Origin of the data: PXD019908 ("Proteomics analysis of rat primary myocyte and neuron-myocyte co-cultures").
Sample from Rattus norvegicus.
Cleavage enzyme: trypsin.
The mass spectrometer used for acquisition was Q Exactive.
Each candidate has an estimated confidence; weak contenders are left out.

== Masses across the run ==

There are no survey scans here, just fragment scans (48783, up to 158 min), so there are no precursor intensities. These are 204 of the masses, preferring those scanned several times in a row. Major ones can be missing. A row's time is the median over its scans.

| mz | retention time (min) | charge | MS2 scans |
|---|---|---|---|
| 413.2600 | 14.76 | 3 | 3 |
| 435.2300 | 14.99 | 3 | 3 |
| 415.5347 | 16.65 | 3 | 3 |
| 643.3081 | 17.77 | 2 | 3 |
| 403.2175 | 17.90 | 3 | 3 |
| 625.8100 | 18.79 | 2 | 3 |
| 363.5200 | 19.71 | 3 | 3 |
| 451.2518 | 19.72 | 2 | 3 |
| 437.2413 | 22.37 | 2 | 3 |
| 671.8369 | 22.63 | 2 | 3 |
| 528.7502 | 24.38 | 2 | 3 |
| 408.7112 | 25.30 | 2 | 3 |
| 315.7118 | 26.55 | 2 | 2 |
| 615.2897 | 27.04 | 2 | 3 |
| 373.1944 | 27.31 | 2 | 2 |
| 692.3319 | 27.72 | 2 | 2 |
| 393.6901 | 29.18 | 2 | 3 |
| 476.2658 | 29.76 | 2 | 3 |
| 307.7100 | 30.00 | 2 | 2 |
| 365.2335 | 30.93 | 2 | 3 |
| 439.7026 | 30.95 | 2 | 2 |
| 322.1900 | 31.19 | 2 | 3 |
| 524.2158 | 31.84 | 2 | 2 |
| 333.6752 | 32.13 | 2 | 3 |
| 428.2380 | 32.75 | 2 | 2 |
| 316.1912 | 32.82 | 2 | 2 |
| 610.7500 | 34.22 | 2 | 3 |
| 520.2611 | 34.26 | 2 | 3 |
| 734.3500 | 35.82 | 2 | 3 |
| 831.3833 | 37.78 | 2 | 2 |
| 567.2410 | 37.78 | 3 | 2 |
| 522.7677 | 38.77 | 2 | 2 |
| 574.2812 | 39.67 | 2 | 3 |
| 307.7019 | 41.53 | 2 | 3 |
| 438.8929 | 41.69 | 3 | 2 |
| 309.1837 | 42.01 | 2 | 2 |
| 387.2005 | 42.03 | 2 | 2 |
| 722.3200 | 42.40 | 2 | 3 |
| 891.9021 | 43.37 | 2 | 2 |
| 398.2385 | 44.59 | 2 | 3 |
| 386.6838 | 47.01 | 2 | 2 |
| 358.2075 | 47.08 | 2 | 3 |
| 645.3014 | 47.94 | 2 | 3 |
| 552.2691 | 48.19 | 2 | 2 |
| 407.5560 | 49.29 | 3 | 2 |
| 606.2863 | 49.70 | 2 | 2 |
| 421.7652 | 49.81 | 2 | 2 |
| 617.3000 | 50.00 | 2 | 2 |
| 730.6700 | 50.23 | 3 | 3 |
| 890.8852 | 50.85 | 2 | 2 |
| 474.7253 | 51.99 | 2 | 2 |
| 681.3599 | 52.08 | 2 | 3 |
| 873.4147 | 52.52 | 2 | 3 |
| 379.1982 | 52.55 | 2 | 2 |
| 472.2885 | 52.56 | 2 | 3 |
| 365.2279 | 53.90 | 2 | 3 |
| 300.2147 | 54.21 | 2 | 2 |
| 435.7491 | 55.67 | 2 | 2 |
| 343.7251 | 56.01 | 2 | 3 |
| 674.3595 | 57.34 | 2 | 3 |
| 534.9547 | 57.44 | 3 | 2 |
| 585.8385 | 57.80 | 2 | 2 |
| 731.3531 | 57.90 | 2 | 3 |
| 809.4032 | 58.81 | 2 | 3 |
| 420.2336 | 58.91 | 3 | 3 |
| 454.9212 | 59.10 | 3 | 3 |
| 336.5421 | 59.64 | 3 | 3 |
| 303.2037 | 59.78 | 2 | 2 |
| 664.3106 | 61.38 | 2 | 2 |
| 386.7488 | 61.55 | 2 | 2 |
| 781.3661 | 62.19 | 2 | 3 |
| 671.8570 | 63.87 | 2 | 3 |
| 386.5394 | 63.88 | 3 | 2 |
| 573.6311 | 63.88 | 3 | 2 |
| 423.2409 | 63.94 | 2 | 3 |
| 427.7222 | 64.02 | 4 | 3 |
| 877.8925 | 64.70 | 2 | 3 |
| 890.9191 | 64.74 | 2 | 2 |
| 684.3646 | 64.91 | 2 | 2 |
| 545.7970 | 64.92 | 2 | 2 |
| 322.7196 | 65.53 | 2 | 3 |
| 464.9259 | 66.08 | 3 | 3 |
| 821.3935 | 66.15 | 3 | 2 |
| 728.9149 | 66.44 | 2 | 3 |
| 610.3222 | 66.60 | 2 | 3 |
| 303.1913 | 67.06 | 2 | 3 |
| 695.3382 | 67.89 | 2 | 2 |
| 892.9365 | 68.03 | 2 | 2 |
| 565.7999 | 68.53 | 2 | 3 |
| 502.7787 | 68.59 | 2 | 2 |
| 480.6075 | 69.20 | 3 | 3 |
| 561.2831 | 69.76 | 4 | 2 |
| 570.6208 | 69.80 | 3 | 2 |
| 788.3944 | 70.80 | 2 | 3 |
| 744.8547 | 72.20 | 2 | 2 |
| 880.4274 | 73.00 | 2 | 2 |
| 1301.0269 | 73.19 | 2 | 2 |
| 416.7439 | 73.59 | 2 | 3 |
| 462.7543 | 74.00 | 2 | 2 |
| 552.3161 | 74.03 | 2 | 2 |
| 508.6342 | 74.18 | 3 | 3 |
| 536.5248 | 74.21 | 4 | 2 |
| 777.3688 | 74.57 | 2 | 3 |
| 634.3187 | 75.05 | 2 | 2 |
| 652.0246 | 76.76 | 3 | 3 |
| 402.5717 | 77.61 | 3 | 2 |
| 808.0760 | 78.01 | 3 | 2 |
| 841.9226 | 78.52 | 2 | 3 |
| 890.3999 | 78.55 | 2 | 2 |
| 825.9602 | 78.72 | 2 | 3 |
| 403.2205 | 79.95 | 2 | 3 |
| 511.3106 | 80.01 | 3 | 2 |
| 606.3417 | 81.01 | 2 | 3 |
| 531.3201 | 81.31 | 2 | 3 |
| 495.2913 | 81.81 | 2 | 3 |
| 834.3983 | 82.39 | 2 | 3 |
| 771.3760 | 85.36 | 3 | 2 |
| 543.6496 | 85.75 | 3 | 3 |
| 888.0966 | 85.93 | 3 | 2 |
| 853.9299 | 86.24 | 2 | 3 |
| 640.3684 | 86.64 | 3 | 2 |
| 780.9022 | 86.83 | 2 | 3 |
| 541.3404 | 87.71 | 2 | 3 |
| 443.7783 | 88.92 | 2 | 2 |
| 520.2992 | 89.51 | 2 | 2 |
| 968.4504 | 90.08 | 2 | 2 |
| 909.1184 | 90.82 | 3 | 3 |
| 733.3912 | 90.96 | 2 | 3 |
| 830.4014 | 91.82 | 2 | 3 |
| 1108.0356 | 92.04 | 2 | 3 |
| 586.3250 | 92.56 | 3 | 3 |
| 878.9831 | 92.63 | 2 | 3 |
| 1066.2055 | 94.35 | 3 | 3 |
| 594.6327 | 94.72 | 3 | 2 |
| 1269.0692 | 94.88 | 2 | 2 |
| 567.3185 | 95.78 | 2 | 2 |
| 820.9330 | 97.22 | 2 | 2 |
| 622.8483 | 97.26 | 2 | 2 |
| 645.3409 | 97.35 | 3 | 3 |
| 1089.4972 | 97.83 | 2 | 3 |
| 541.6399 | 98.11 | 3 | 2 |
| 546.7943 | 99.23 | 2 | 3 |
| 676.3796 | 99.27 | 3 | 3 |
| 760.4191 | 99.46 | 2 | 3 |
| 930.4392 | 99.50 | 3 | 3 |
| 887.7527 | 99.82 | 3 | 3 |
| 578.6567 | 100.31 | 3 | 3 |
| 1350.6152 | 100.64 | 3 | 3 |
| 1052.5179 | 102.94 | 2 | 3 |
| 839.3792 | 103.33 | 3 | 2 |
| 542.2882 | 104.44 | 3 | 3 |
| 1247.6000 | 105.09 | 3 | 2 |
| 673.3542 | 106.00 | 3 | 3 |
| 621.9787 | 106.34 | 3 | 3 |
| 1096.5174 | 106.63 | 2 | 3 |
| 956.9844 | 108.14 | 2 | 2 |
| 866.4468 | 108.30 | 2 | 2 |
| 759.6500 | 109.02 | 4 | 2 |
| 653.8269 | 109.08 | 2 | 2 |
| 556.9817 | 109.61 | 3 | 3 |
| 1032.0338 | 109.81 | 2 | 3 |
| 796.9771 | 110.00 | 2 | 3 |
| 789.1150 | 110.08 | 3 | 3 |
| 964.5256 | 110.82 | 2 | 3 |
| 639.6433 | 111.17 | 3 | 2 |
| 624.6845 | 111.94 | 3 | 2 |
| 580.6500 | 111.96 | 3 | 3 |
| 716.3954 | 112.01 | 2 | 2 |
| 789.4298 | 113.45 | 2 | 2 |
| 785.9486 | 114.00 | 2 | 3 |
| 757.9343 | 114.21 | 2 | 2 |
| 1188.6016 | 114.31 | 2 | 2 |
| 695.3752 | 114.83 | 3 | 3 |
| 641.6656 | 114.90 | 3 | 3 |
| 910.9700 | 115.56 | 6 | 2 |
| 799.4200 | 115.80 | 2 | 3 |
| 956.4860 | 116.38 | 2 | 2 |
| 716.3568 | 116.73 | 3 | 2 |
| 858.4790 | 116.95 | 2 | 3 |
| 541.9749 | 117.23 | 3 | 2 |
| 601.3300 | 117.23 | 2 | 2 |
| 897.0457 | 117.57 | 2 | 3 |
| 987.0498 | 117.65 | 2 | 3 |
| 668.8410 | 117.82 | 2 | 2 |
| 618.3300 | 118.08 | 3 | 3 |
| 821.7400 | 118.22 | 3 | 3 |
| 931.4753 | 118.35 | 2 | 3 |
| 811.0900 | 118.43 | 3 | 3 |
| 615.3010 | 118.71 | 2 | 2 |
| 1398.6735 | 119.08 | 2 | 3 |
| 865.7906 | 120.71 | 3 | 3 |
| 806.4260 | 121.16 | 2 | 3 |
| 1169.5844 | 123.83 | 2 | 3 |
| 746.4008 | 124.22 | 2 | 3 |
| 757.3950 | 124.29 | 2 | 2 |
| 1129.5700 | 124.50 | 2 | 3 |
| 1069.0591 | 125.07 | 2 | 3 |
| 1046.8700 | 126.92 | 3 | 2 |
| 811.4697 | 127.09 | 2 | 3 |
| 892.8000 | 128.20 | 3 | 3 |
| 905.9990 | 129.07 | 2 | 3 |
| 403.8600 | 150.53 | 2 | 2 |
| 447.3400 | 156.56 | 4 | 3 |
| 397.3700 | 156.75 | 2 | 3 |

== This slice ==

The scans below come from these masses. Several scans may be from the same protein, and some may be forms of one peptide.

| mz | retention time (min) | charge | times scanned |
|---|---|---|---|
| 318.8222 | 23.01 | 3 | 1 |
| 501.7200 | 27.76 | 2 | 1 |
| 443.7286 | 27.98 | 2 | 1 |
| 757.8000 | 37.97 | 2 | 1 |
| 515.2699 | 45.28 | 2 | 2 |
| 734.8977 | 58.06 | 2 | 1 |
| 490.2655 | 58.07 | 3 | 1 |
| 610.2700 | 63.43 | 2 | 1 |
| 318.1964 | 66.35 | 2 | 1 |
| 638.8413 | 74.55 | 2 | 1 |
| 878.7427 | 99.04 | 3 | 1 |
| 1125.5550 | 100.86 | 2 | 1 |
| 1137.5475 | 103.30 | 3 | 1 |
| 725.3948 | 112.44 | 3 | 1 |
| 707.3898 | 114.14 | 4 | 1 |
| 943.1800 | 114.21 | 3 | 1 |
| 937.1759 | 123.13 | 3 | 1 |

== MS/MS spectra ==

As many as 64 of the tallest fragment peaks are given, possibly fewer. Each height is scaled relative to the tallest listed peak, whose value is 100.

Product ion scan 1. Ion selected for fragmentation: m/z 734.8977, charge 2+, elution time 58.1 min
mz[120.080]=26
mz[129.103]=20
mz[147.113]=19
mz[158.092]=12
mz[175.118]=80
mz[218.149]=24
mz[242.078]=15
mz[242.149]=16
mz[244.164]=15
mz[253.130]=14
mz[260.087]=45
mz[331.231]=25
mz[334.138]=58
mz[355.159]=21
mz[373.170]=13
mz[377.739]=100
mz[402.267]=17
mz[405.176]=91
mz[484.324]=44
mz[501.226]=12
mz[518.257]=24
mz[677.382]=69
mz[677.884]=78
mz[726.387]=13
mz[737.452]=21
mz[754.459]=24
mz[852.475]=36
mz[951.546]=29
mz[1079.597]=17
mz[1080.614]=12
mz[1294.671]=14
Putative IDs:
  DGSLQVDGGRPVLR - confident
From: Basement membrane-specific heparan sulfate proteoglycan core protein (Hspg2, A0A8I6A2S5)
Annotation: {"158.092": "y1-NH3", "175.118": "y1", "242.078": "b3-H2O", "242.149": "int(LQ)", "260.087": "b3", "355.159": "b4-H2O", "373.170": "b4", "377.739": "y7^2+", "484.324": "y4", "501.226": "b5", "677.382": "y13^2+", "677.884": "y13^2+ M+1", "726.387": "p-NH3^2+", "754.459": "y7", "852.475": "y8-NH3", "951.546": "y9-NH3", "1079.597": "y10-NH3", "1294.671": "b13"}

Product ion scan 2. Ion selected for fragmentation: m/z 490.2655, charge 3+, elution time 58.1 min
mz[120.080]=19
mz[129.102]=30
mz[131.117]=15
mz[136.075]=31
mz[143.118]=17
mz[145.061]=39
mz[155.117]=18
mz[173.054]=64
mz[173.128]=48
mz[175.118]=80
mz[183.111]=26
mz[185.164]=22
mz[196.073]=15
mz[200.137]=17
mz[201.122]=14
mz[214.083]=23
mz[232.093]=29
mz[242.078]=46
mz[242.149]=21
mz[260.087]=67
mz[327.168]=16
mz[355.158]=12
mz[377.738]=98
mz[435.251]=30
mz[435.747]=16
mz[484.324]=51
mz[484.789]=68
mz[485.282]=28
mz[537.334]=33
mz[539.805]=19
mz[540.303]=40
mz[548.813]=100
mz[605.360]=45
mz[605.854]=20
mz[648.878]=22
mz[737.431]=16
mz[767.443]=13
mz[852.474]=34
Same neutral mass as scan 1, in a different charge state and at about the same time. Shared peaks include that scan's b3, y1, y4 and y7^2+.
Putative IDs:
  DGSLQVDGGRPVLR - confident
From: Basement membrane-specific heparan sulfate proteoglycan core protein (Hspg2, A0A8I6A2S5)
Annotation: {"145.061": "a2", "173.054": "b2", "173.128": "int(SL-CO)", "175.118": "y1", "183.111": "int(SL-H2O)", "201.122": "int(SL)", "232.093": "a3", "242.078": "b3-H2O", "242.149": "int(LQ)", "260.087": "b3", "355.158": "b4-H2O", "377.738": "y7^2+", "435.251": "y8^2+", "484.324": "y4", "484.789": "y9^2+", "539.805": "y10-H2O^2+", "540.303": "y10-NH3^2+", "548.813": "y10^2+", "605.360": "y11^2+", "648.878": "y12^2+", "737.431": "y7-NH3", "852.474": "y8-NH3"}

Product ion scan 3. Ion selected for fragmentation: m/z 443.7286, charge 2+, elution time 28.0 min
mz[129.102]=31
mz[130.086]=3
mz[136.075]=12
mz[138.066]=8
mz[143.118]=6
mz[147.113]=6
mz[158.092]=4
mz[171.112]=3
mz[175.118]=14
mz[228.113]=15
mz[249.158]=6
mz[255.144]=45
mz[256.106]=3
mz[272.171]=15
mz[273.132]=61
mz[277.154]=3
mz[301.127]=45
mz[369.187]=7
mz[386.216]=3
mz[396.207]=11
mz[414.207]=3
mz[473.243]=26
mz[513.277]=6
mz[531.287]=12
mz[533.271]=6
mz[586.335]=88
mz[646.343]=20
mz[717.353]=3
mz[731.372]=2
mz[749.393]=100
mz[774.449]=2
Putative IDs:
  HYISNPR - confident
From: UDP-glucose:glycoprotein glucosyltransferase 1 (Uggt1, Q9JLA3)
Annotation: {"136.075": "immonium Y", "158.092": "y1-NH3", "175.118": "y1", "249.158": "int(YI-CO)", "255.144": "y2-NH3", "272.171": "y2", "273.132": "a2", "277.154": "int(YI)", "301.127": "b2", "369.187": "y3-NH3", "386.216": "y3", "396.207": "b3-H2O", "414.207": "b3", "473.243": "y4", "586.335": "y5", "731.372": "y6-H2O", "749.393": "y6"}

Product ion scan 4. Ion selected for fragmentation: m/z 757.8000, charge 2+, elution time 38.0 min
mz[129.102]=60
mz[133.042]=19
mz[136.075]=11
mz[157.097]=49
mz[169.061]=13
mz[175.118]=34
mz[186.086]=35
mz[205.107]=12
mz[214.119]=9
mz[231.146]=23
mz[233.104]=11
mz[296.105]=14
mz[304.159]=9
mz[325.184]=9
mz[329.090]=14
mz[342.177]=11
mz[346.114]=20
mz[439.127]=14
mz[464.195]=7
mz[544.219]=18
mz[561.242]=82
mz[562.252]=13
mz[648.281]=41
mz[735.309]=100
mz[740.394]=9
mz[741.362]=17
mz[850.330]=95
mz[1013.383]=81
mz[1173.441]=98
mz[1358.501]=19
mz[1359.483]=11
Putative IDs:
  GVGQC(+57.02)YDSSPC(+57.02)ER - confident
From: Basement membrane-specific heparan sulfate proteoglycan core protein (Hspg2, A0A8I6A2S5)
Annotation: {"129.102": "a2", "133.042": "immonium C(cam)", "136.075": "immonium Y", "157.097": "b2", "175.118": "y1", "186.086": "int(GQ)", "214.119": "b3", "304.159": "y2", "342.177": "b4", "439.127": "int(C(+57.02)YD)", "464.195": "y3", "544.219": "y4-NH3", "561.242": "y4", "648.281": "y5", "735.309": "y6", "850.330": "y7", "1013.383": "y8", "1173.441": "y9", "1358.501": "y11"}

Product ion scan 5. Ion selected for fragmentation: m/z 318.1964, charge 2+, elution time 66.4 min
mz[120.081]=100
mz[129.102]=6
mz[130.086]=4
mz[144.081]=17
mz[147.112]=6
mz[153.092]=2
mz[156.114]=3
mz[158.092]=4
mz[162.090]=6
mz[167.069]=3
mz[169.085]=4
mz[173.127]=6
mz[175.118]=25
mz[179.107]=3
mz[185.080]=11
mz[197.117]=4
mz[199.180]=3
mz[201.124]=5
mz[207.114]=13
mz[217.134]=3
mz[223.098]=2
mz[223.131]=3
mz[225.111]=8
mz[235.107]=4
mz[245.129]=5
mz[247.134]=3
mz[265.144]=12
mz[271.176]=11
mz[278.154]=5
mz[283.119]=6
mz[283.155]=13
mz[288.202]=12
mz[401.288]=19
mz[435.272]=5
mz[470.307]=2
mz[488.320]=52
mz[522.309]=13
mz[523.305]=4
Putative IDs: not identified

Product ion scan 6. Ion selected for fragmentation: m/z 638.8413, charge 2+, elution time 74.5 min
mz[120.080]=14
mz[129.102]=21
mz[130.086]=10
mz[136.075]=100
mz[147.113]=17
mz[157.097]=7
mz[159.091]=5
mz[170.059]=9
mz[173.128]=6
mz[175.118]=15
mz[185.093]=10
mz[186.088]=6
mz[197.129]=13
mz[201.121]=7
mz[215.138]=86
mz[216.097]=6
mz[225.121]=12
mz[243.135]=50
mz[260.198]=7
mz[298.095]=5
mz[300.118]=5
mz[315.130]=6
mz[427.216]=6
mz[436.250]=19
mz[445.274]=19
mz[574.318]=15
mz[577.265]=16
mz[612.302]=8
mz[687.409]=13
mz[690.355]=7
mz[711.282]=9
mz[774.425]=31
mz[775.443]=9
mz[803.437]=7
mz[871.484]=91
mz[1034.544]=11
Putative IDs:
  ELYPSLEGQLK - confident
From: UDP-glucose:glycoprotein glucosyltransferase 1 (Uggt1, Q9JLA3)
Annotation: {"129.102": "y1-H2O", "130.086": "y1-NH3", "136.075": "immonium Y", "147.113": "y1", "157.097": "int(PS-CO)", "173.128": "int(SL-CO)", "185.093": "int(PS)", "186.088": "int(GQ)", "201.121": "int(SL)", "215.138": "a2", "225.121": "b2-H2O", "243.135": "b2", "260.198": "y2", "315.130": "int(EGQ)", "427.216": "int(PSLE)", "436.250": "y8^2+", "445.274": "y4", "574.318": "y5", "612.302": "int(PSLEGQ)", "687.409": "y6", "774.425": "y7", "871.484": "y8", "1034.544": "y9"}

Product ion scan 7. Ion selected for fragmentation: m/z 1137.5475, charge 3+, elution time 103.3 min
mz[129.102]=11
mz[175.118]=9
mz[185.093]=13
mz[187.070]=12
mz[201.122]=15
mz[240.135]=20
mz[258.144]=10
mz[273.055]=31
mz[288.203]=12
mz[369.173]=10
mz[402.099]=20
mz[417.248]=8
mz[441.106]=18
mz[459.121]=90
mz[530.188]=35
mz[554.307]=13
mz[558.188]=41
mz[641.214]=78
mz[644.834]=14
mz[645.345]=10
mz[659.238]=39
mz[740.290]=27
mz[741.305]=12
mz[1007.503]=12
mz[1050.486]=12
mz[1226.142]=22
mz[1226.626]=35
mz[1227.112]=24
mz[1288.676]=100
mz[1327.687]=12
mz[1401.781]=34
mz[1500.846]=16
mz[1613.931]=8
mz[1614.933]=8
Putative IDs:
  C(+39.99)EEGVTVTTPSMSGAGSYLVLPALTNTHHELR - tentative
From: Basement membrane-specific heparan sulfate proteoglycan core protein (Hspg2, A0A8I6A2S5), if the peptide is right
Annotation: {"175.118": "y1", "185.093": "int(PS)", "273.055": "b2", "288.203": "y2", "402.099": "b3", "417.248": "y3", "441.106": "b4-H2O", "459.121": "b4", "554.307": "y4", "558.188": "b5", "641.214": "b6-H2O", "644.834": "y11^2+", "659.238": "b6", "740.290": "b7-H2O", "1007.503": "y8", "1226.142": "y23^2+", "1288.676": "y11", "1401.781": "y12", "1500.846": "y13", "1613.931": "y14", "1614.933": "y14 M+1"}

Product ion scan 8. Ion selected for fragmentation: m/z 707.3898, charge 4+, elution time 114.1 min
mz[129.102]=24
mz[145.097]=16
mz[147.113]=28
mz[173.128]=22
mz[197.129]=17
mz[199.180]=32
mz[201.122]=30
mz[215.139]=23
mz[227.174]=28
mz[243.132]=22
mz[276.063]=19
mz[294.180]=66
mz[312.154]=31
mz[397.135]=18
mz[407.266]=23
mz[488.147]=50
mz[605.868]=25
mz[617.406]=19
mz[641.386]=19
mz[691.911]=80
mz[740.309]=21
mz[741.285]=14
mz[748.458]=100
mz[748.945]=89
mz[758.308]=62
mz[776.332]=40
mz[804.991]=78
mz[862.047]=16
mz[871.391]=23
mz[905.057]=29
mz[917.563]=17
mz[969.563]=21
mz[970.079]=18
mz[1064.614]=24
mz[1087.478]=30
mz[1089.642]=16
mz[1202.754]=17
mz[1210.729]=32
Putative IDs:
  QTC(+57.02)DLGTLESLLLTAPDRPKPLLFK - confident
From: UDP-glucose:glycoprotein glucosyltransferase 1 (Uggt1, Q9JLA3)
Annotation: {"129.102": "y1-H2O", "147.113": "y1", "173.128": "int(SL-CO)", "197.129": "int(TL-H2O)", "199.180": "int(LL-CO)", "201.122": "int(SL)", "215.139": "int(TL)", "227.174": "int(LL)", "243.132": "int(LE)", "276.063": "int(C(+57.02)D)", "294.180": "y2", "407.266": "y3", "488.147": "b4-NH3", "605.868": "y10^2+", "617.406": "y5", "641.386": "y11^2+", "691.911": "y12^2+", "748.458": "y13^2+", "758.308": "b7-H2O", "776.332": "b7", "804.991": "y14^2+", "871.391": "b8-H2O", "905.057": "y16^2+", "969.563": "y17^2+", "1087.478": "b10-H2O", "1210.729": "y10"}

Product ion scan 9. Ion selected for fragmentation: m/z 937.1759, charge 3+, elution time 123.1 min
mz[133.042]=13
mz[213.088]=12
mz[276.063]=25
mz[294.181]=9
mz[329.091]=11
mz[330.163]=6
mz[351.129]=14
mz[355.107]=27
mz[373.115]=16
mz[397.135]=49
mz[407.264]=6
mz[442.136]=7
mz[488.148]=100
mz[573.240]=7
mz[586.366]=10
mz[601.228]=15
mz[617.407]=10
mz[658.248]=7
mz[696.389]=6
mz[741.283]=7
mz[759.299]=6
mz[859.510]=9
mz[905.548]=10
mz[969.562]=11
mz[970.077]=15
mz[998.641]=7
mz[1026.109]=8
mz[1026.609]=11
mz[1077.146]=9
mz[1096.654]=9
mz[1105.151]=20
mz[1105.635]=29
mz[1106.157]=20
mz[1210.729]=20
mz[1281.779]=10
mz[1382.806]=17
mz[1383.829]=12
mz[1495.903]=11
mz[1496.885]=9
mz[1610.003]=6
Relative to scan 8, this peptide measures about 17.02 Da lighter. Recurring here: that scan's y2, y3, y5, y10 and y17^2+. Shifted by that mass: scan 8's b7 to 759.299.
Putative IDs:
  (-17.03)-QTC(+57.02)DLGTLESLLLTAPDRPKPLLFK - confident
From: UDP-glucose:glycoprotein glucosyltransferase 1 (Uggt1, Q9JLA3)
Annotation: {"133.042": "immonium C(cam)", "213.088": "b2", "276.063": "int(C(+57.02)D)", "294.181": "y2", "330.163": "int(LES)", "355.107": "b3-H2O", "373.115": "b3", "407.264": "y3", "488.148": "b4", "601.228": "b5", "617.407": "y5", "658.248": "b6", "741.283": "b7-H2O", "759.299": "b7", "969.562": "y17^2+", "998.641": "y8", "1026.109": "y18^2+", "1026.609": "y18^2+ M+1", "1096.654": "y9-NH3", "1105.151": "y20^2+", "1210.729": "y10", "1281.779": "y11", "1382.806": "y12", "1495.903": "y13"}

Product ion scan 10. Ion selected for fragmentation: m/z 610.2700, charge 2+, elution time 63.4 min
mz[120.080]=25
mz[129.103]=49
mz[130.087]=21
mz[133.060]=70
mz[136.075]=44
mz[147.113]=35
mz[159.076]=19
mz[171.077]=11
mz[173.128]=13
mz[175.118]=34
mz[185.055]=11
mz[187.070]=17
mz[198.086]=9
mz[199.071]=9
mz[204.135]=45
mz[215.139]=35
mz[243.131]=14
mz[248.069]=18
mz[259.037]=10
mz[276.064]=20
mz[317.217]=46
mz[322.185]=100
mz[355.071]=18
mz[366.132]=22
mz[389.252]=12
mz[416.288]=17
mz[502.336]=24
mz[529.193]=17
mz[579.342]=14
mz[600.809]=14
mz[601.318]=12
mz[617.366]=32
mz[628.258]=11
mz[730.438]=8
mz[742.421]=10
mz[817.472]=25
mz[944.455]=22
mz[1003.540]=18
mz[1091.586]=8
Putative IDs:
  DC(+57.02)SDYYVLGK - fairly confident
From: Fibrinogen-like 2 (Fgl2, A6K5C1)
Annotation: {"129.103": "y1-H2O", "130.087": "y1-NH3", "136.075": "immonium Y", "147.113": "y1", "204.135": "y2", "248.069": "a2", "276.064": "b2", "317.217": "y3", "366.132": "int(SDY)", "416.288": "y4", "529.193": "int(SDYY)", "579.342": "y5", "742.421": "y6", "944.455": "y8"}

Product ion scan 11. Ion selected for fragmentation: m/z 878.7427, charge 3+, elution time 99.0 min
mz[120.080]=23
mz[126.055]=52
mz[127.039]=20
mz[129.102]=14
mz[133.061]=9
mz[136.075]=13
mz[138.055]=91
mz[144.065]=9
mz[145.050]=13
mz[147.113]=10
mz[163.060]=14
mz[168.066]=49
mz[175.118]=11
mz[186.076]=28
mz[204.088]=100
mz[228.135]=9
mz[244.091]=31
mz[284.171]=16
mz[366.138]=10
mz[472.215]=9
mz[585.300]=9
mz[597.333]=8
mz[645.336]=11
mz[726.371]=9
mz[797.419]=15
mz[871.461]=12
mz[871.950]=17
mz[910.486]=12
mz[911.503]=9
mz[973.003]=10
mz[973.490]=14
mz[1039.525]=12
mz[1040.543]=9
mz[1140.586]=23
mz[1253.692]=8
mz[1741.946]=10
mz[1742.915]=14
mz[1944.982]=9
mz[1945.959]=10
Putative IDs:
  GLGFN(+892.32)LTELAEAEIHK - fairly confident
From: Alpha-1-antiproteinase (SERPINA1, P34955, Bos taurus), a common contaminant
Annotation: {"120.080": "immonium F", "129.102": "y1-H2O", "138.055": "oxonium HexNAc fragment", "144.065": "oxonium HexNAc fragment", "147.113": "y1", "168.066": "oxonium HexNAc-2H2O", "186.076": "oxonium HexNAc-H2O", "204.088": "oxonium HexNAc", "228.135": "b3", "284.171": "y2", "366.138": "oxonium HexHexNAc", "472.215": "b5-NH3", "585.300": "b6-NH3", "597.333": "y5", "726.371": "y6", "797.419": "y7", "871.461": "Y0^2+", "910.486": "y8", "973.003": "Y1^2+", "1039.525": "y9", "1140.586": "y10", "1253.692": "y11", "1741.946": "Y0", "1944.982": "Y1"}

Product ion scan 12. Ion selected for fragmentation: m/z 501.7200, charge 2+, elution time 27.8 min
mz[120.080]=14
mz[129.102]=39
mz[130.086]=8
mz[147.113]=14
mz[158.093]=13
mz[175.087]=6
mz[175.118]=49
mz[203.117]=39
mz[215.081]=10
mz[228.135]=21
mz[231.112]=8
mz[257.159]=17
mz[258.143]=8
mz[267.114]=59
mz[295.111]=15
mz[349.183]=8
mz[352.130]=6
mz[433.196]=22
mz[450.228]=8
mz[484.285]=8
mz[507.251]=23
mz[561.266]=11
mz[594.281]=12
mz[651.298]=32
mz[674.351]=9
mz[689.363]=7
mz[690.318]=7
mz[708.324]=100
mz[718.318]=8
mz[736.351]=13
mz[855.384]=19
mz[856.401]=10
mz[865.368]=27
Putative IDs:
  M(+15.99)FGGSGTSSR - fairly confident
From: Vimentin (Vim, P31000)
Annotation: {"120.080": "immonium F", "158.093": "y1-NH3", "175.118": "y1", "231.112": "b2-CH4SO", "267.114": "a2", "295.111": "b2", "349.183": "y3", "352.130": "b3", "433.196": "y4-NH3", "450.228": "y4", "507.251": "y5", "594.281": "y6", "651.298": "y7", "690.318": "y8-H2O", "708.324": "y8", "855.384": "y9"}

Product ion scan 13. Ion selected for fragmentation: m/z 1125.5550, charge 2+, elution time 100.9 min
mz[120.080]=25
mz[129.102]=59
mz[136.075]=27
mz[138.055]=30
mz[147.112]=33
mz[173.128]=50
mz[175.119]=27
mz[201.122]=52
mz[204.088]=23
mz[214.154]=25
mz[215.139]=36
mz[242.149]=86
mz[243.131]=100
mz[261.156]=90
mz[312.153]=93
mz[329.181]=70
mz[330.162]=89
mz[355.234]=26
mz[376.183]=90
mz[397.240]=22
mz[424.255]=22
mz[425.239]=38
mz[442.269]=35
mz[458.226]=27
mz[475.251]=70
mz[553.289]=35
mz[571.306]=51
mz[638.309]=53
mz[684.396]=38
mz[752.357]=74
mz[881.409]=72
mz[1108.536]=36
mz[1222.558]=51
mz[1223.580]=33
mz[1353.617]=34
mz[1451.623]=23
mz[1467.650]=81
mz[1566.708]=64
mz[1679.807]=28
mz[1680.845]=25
Putative IDs:
  LESLQLVNMNNIENYVDNK - confident
From: Fibrinogen-like 2 (Fgl2, A6K5C1)
Annotation: {"129.102": "y1-H2O", "136.075": "immonium Y", "147.112": "y1", "173.128": "int(SL-CO)", "201.122": "int(SL)", "214.154": "int(LQ-CO)", "215.139": "a2", "242.149": "int(LQ)", "243.131": "b2", "261.156": "y2", "312.153": "b3-H2O", "329.181": "int(SLQ)", "330.162": "b3", "355.234": "int(LQL)", "376.183": "y3", "425.239": "b4-H2O", "442.269": "int(SLQL)", "458.226": "y4-NH3", "475.251": "y4", "553.289": "b5-H2O", "571.306": "b5", "638.309": "y5", "684.396": "b6", "752.357": "y6", "881.409": "y7", "1108.536": "y9", "1222.558": "y10", "1353.617": "y11", "1467.650": "y12", "1566.708": "y13", "1679.807": "y14"}

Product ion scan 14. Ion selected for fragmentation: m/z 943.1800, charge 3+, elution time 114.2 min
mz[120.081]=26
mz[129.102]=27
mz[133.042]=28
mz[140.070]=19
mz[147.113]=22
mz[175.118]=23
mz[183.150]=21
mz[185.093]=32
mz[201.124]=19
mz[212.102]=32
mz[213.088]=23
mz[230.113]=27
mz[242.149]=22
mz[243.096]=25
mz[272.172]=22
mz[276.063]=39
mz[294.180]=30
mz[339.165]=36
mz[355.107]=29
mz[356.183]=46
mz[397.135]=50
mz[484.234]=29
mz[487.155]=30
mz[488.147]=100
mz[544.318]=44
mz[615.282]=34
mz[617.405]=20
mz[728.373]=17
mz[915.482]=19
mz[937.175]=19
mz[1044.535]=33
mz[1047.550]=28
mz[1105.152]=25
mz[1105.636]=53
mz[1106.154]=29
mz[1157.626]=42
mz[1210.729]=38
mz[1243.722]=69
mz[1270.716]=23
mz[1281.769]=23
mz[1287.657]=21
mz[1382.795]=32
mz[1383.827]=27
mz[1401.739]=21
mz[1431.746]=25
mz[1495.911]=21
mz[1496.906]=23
Putative IDs:
  QTC(+57.02)DLGTLESLLLTAPDRPKPLLFK at M+1 - fairly confident
From: UDP-glucose:glycoprotein glucosyltransferase 1 (Uggt1, Q9JLA3)
Annotation: {"120.081": "immonium F", "129.102": "y1-H2O", "133.042": "immonium C(cam)", "147.113": "y1", "212.102": "b2-H2O", "213.088": "b2-NH3", "230.113": "b2", "294.180": "y2", "487.155": "b4-H2O", "488.147": "b4-NH3", "617.405": "y5", "937.175": "p-NH3^3+", "1105.152": "y20^2+", "1210.729": "y10", "1281.769": "y11", "1382.795": "y12", "1495.911": "y13", "1496.906": "y13 M+1"}

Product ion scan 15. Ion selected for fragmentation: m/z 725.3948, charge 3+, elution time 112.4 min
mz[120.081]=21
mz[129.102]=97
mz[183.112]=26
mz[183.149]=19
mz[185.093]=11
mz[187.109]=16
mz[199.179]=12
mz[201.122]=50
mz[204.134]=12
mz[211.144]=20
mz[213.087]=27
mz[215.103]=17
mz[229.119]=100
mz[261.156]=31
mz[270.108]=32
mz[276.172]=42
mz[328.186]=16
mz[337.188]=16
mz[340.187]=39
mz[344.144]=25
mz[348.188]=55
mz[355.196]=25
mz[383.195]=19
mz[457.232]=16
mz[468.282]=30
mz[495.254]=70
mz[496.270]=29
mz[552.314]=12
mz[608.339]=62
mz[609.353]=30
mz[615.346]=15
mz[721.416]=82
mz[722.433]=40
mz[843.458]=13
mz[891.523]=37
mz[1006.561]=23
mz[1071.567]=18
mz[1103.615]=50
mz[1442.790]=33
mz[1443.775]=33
Putative IDs:
  LDVEFKPLEPDGILLFSGGK - confident
From: Basement membrane-specific heparan sulfate proteoglycan core protein (Hspg2, A0A8I6A2S5)
Annotation: {"120.081": "immonium F", "129.102": "y1-H2O", "183.149": "int(PL-CO)", "185.093": "int(PD-CO)", "187.109": "y2-NH3", "201.122": "a2", "204.134": "y2", "211.144": "int(PL)", "213.087": "int(PD)", "215.103": "int(DV)", "229.119": "b2", "261.156": "y3", "270.108": "int(PDG)", "276.172": "int(FK)", "328.186": "b3", "340.187": "int(PLE)", "344.144": "int(DVE)", "348.188": "y4", "383.195": "int(PDGI)", "457.232": "b4", "468.282": "int(KPLE)", "495.254": "y5", "552.314": "y11^2+", "608.339": "y6", "721.416": "y7", "891.523": "y9", "1006.561": "y10", "1071.567": "b9", "1103.615": "y11", "1442.790": "y14"}

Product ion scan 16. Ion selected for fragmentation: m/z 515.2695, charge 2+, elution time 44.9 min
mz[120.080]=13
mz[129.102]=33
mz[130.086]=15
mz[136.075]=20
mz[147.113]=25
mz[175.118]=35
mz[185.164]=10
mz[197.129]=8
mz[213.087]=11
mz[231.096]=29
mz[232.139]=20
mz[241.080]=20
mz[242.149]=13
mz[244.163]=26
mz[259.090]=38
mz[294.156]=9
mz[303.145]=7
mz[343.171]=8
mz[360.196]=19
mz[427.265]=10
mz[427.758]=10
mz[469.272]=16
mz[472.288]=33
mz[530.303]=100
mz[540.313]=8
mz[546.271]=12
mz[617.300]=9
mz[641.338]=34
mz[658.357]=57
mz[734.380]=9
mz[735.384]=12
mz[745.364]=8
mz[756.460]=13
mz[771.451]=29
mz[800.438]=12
Putative IDs:
  EEIQGLQGR - confident
From: Fibrinogen-like 2 (Fgl2, A6K5C1)
Annotation: {"175.118": "y1", "231.096": "a2", "232.139": "y2", "241.080": "b2-H2O", "242.149": "int(IQ)", "259.090": "b2", "343.171": "y3-NH3", "360.196": "y3", "530.303": "y5", "641.338": "y6-NH3", "658.357": "y6", "771.451": "y7"}

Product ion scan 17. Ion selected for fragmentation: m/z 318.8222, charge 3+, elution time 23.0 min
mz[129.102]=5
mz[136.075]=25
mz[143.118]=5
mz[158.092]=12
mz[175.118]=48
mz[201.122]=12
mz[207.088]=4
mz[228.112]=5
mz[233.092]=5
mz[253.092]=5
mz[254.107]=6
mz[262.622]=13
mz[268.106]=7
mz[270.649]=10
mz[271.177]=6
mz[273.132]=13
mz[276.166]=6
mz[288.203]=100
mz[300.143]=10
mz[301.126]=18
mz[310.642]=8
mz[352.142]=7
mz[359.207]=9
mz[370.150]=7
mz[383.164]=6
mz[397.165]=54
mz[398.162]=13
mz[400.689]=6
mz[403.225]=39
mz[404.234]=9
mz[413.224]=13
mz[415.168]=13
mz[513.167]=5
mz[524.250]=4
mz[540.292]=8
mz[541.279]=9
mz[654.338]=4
Putative IDs:
  HYNHDLR - confident
From: Fibrinogen-like 2 (Fgl2, A6K5C1)
Annotation: {"136.075": "immonium Y", "158.092": "y1-NH3", "175.118": "y1", "253.092": "int(HD)", "268.106": "b4-NH3^2+", "270.649": "y4^2+", "271.177": "y2-NH3", "273.132": "a2", "288.203": "y2", "301.126": "b2", "397.165": "b3-H2O", "400.689": "y6-NH3^2+", "403.225": "y3", "415.168": "b3", "540.292": "y4", "654.338": "y5"}

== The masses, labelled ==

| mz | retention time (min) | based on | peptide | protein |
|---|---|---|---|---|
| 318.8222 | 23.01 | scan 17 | HYNHDLR | Fgl2 |
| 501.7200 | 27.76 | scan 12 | M(+15.99)FGGSGTSSR | Vim |
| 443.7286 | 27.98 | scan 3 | HYISNPR | Uggt1 |
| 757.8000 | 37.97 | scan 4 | GVGQC(+57.02)YDSSPC(+57.02)ER | Hspg2 |
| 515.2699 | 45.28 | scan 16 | EEIQGLQGR | Fgl2 |
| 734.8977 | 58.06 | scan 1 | DGSLQVDGGRPVLR | Hspg2 |
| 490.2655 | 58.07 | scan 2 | DGSLQVDGGRPVLR | Hspg2 |
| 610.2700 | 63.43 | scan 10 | DC(+57.02)SDYYVLGK | Fgl2 |
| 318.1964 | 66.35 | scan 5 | unknown | - |
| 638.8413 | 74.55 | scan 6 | ELYPSLEGQLK | Uggt1 |
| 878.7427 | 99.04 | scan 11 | GLGFN(+892.32)LTELAEAEIHK | SERPINA1 of Bos taurus, a contaminant |
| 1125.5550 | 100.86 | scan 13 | LESLQLVNMNNIENYVDNK | Fgl2 |
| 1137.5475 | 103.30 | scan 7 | C(+39.99)EEGVTVTTPSMSGAGSYLVLPALTNTHHELR (only a guess) | Hspg2, if the peptide is right |
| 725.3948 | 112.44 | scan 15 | LDVEFKPLEPDGILLFSGGK | Hspg2 |
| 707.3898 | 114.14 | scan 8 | QTC(+57.02)DLGTLESLLLTAPDRPKPLLFK | Uggt1 |
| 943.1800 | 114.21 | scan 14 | QTC(+57.02)DLGTLESLLLTAPDRPKPLLFK at M+1 | Uggt1 |
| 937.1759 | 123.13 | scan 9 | (-17.03)-QTC(+57.02)DLGTLESLLLTAPDRPKPLLFK | Uggt1 |

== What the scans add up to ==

- Scans 1, 2, 4 and 15: 3 peptides of Basement membrane-specific heparan sulfate proteoglycan core protein (Hspg2, A0A8I6A2S5). These scans cover residues 3965-3984, 4036-4049 and 4110-4122 of its 4402 residues. Scan 7 may belong here too.
- Scans 3, 6, 8, 9 and 14: 3 peptides of UDP-glucose:glycoprotein glucosyltransferase 1 (Uggt1, Q9JLA3). These scans cover residues 157-181, 229-235 and 292-302 of its 1551 residues.
- Scans 10, 13, 16 and 17: 4 peptides of Fibrinogen-like 2 (Fgl2, A6K5C1). These scans cover residues 139-166, 202-211 and 338-344 of its 429 residues.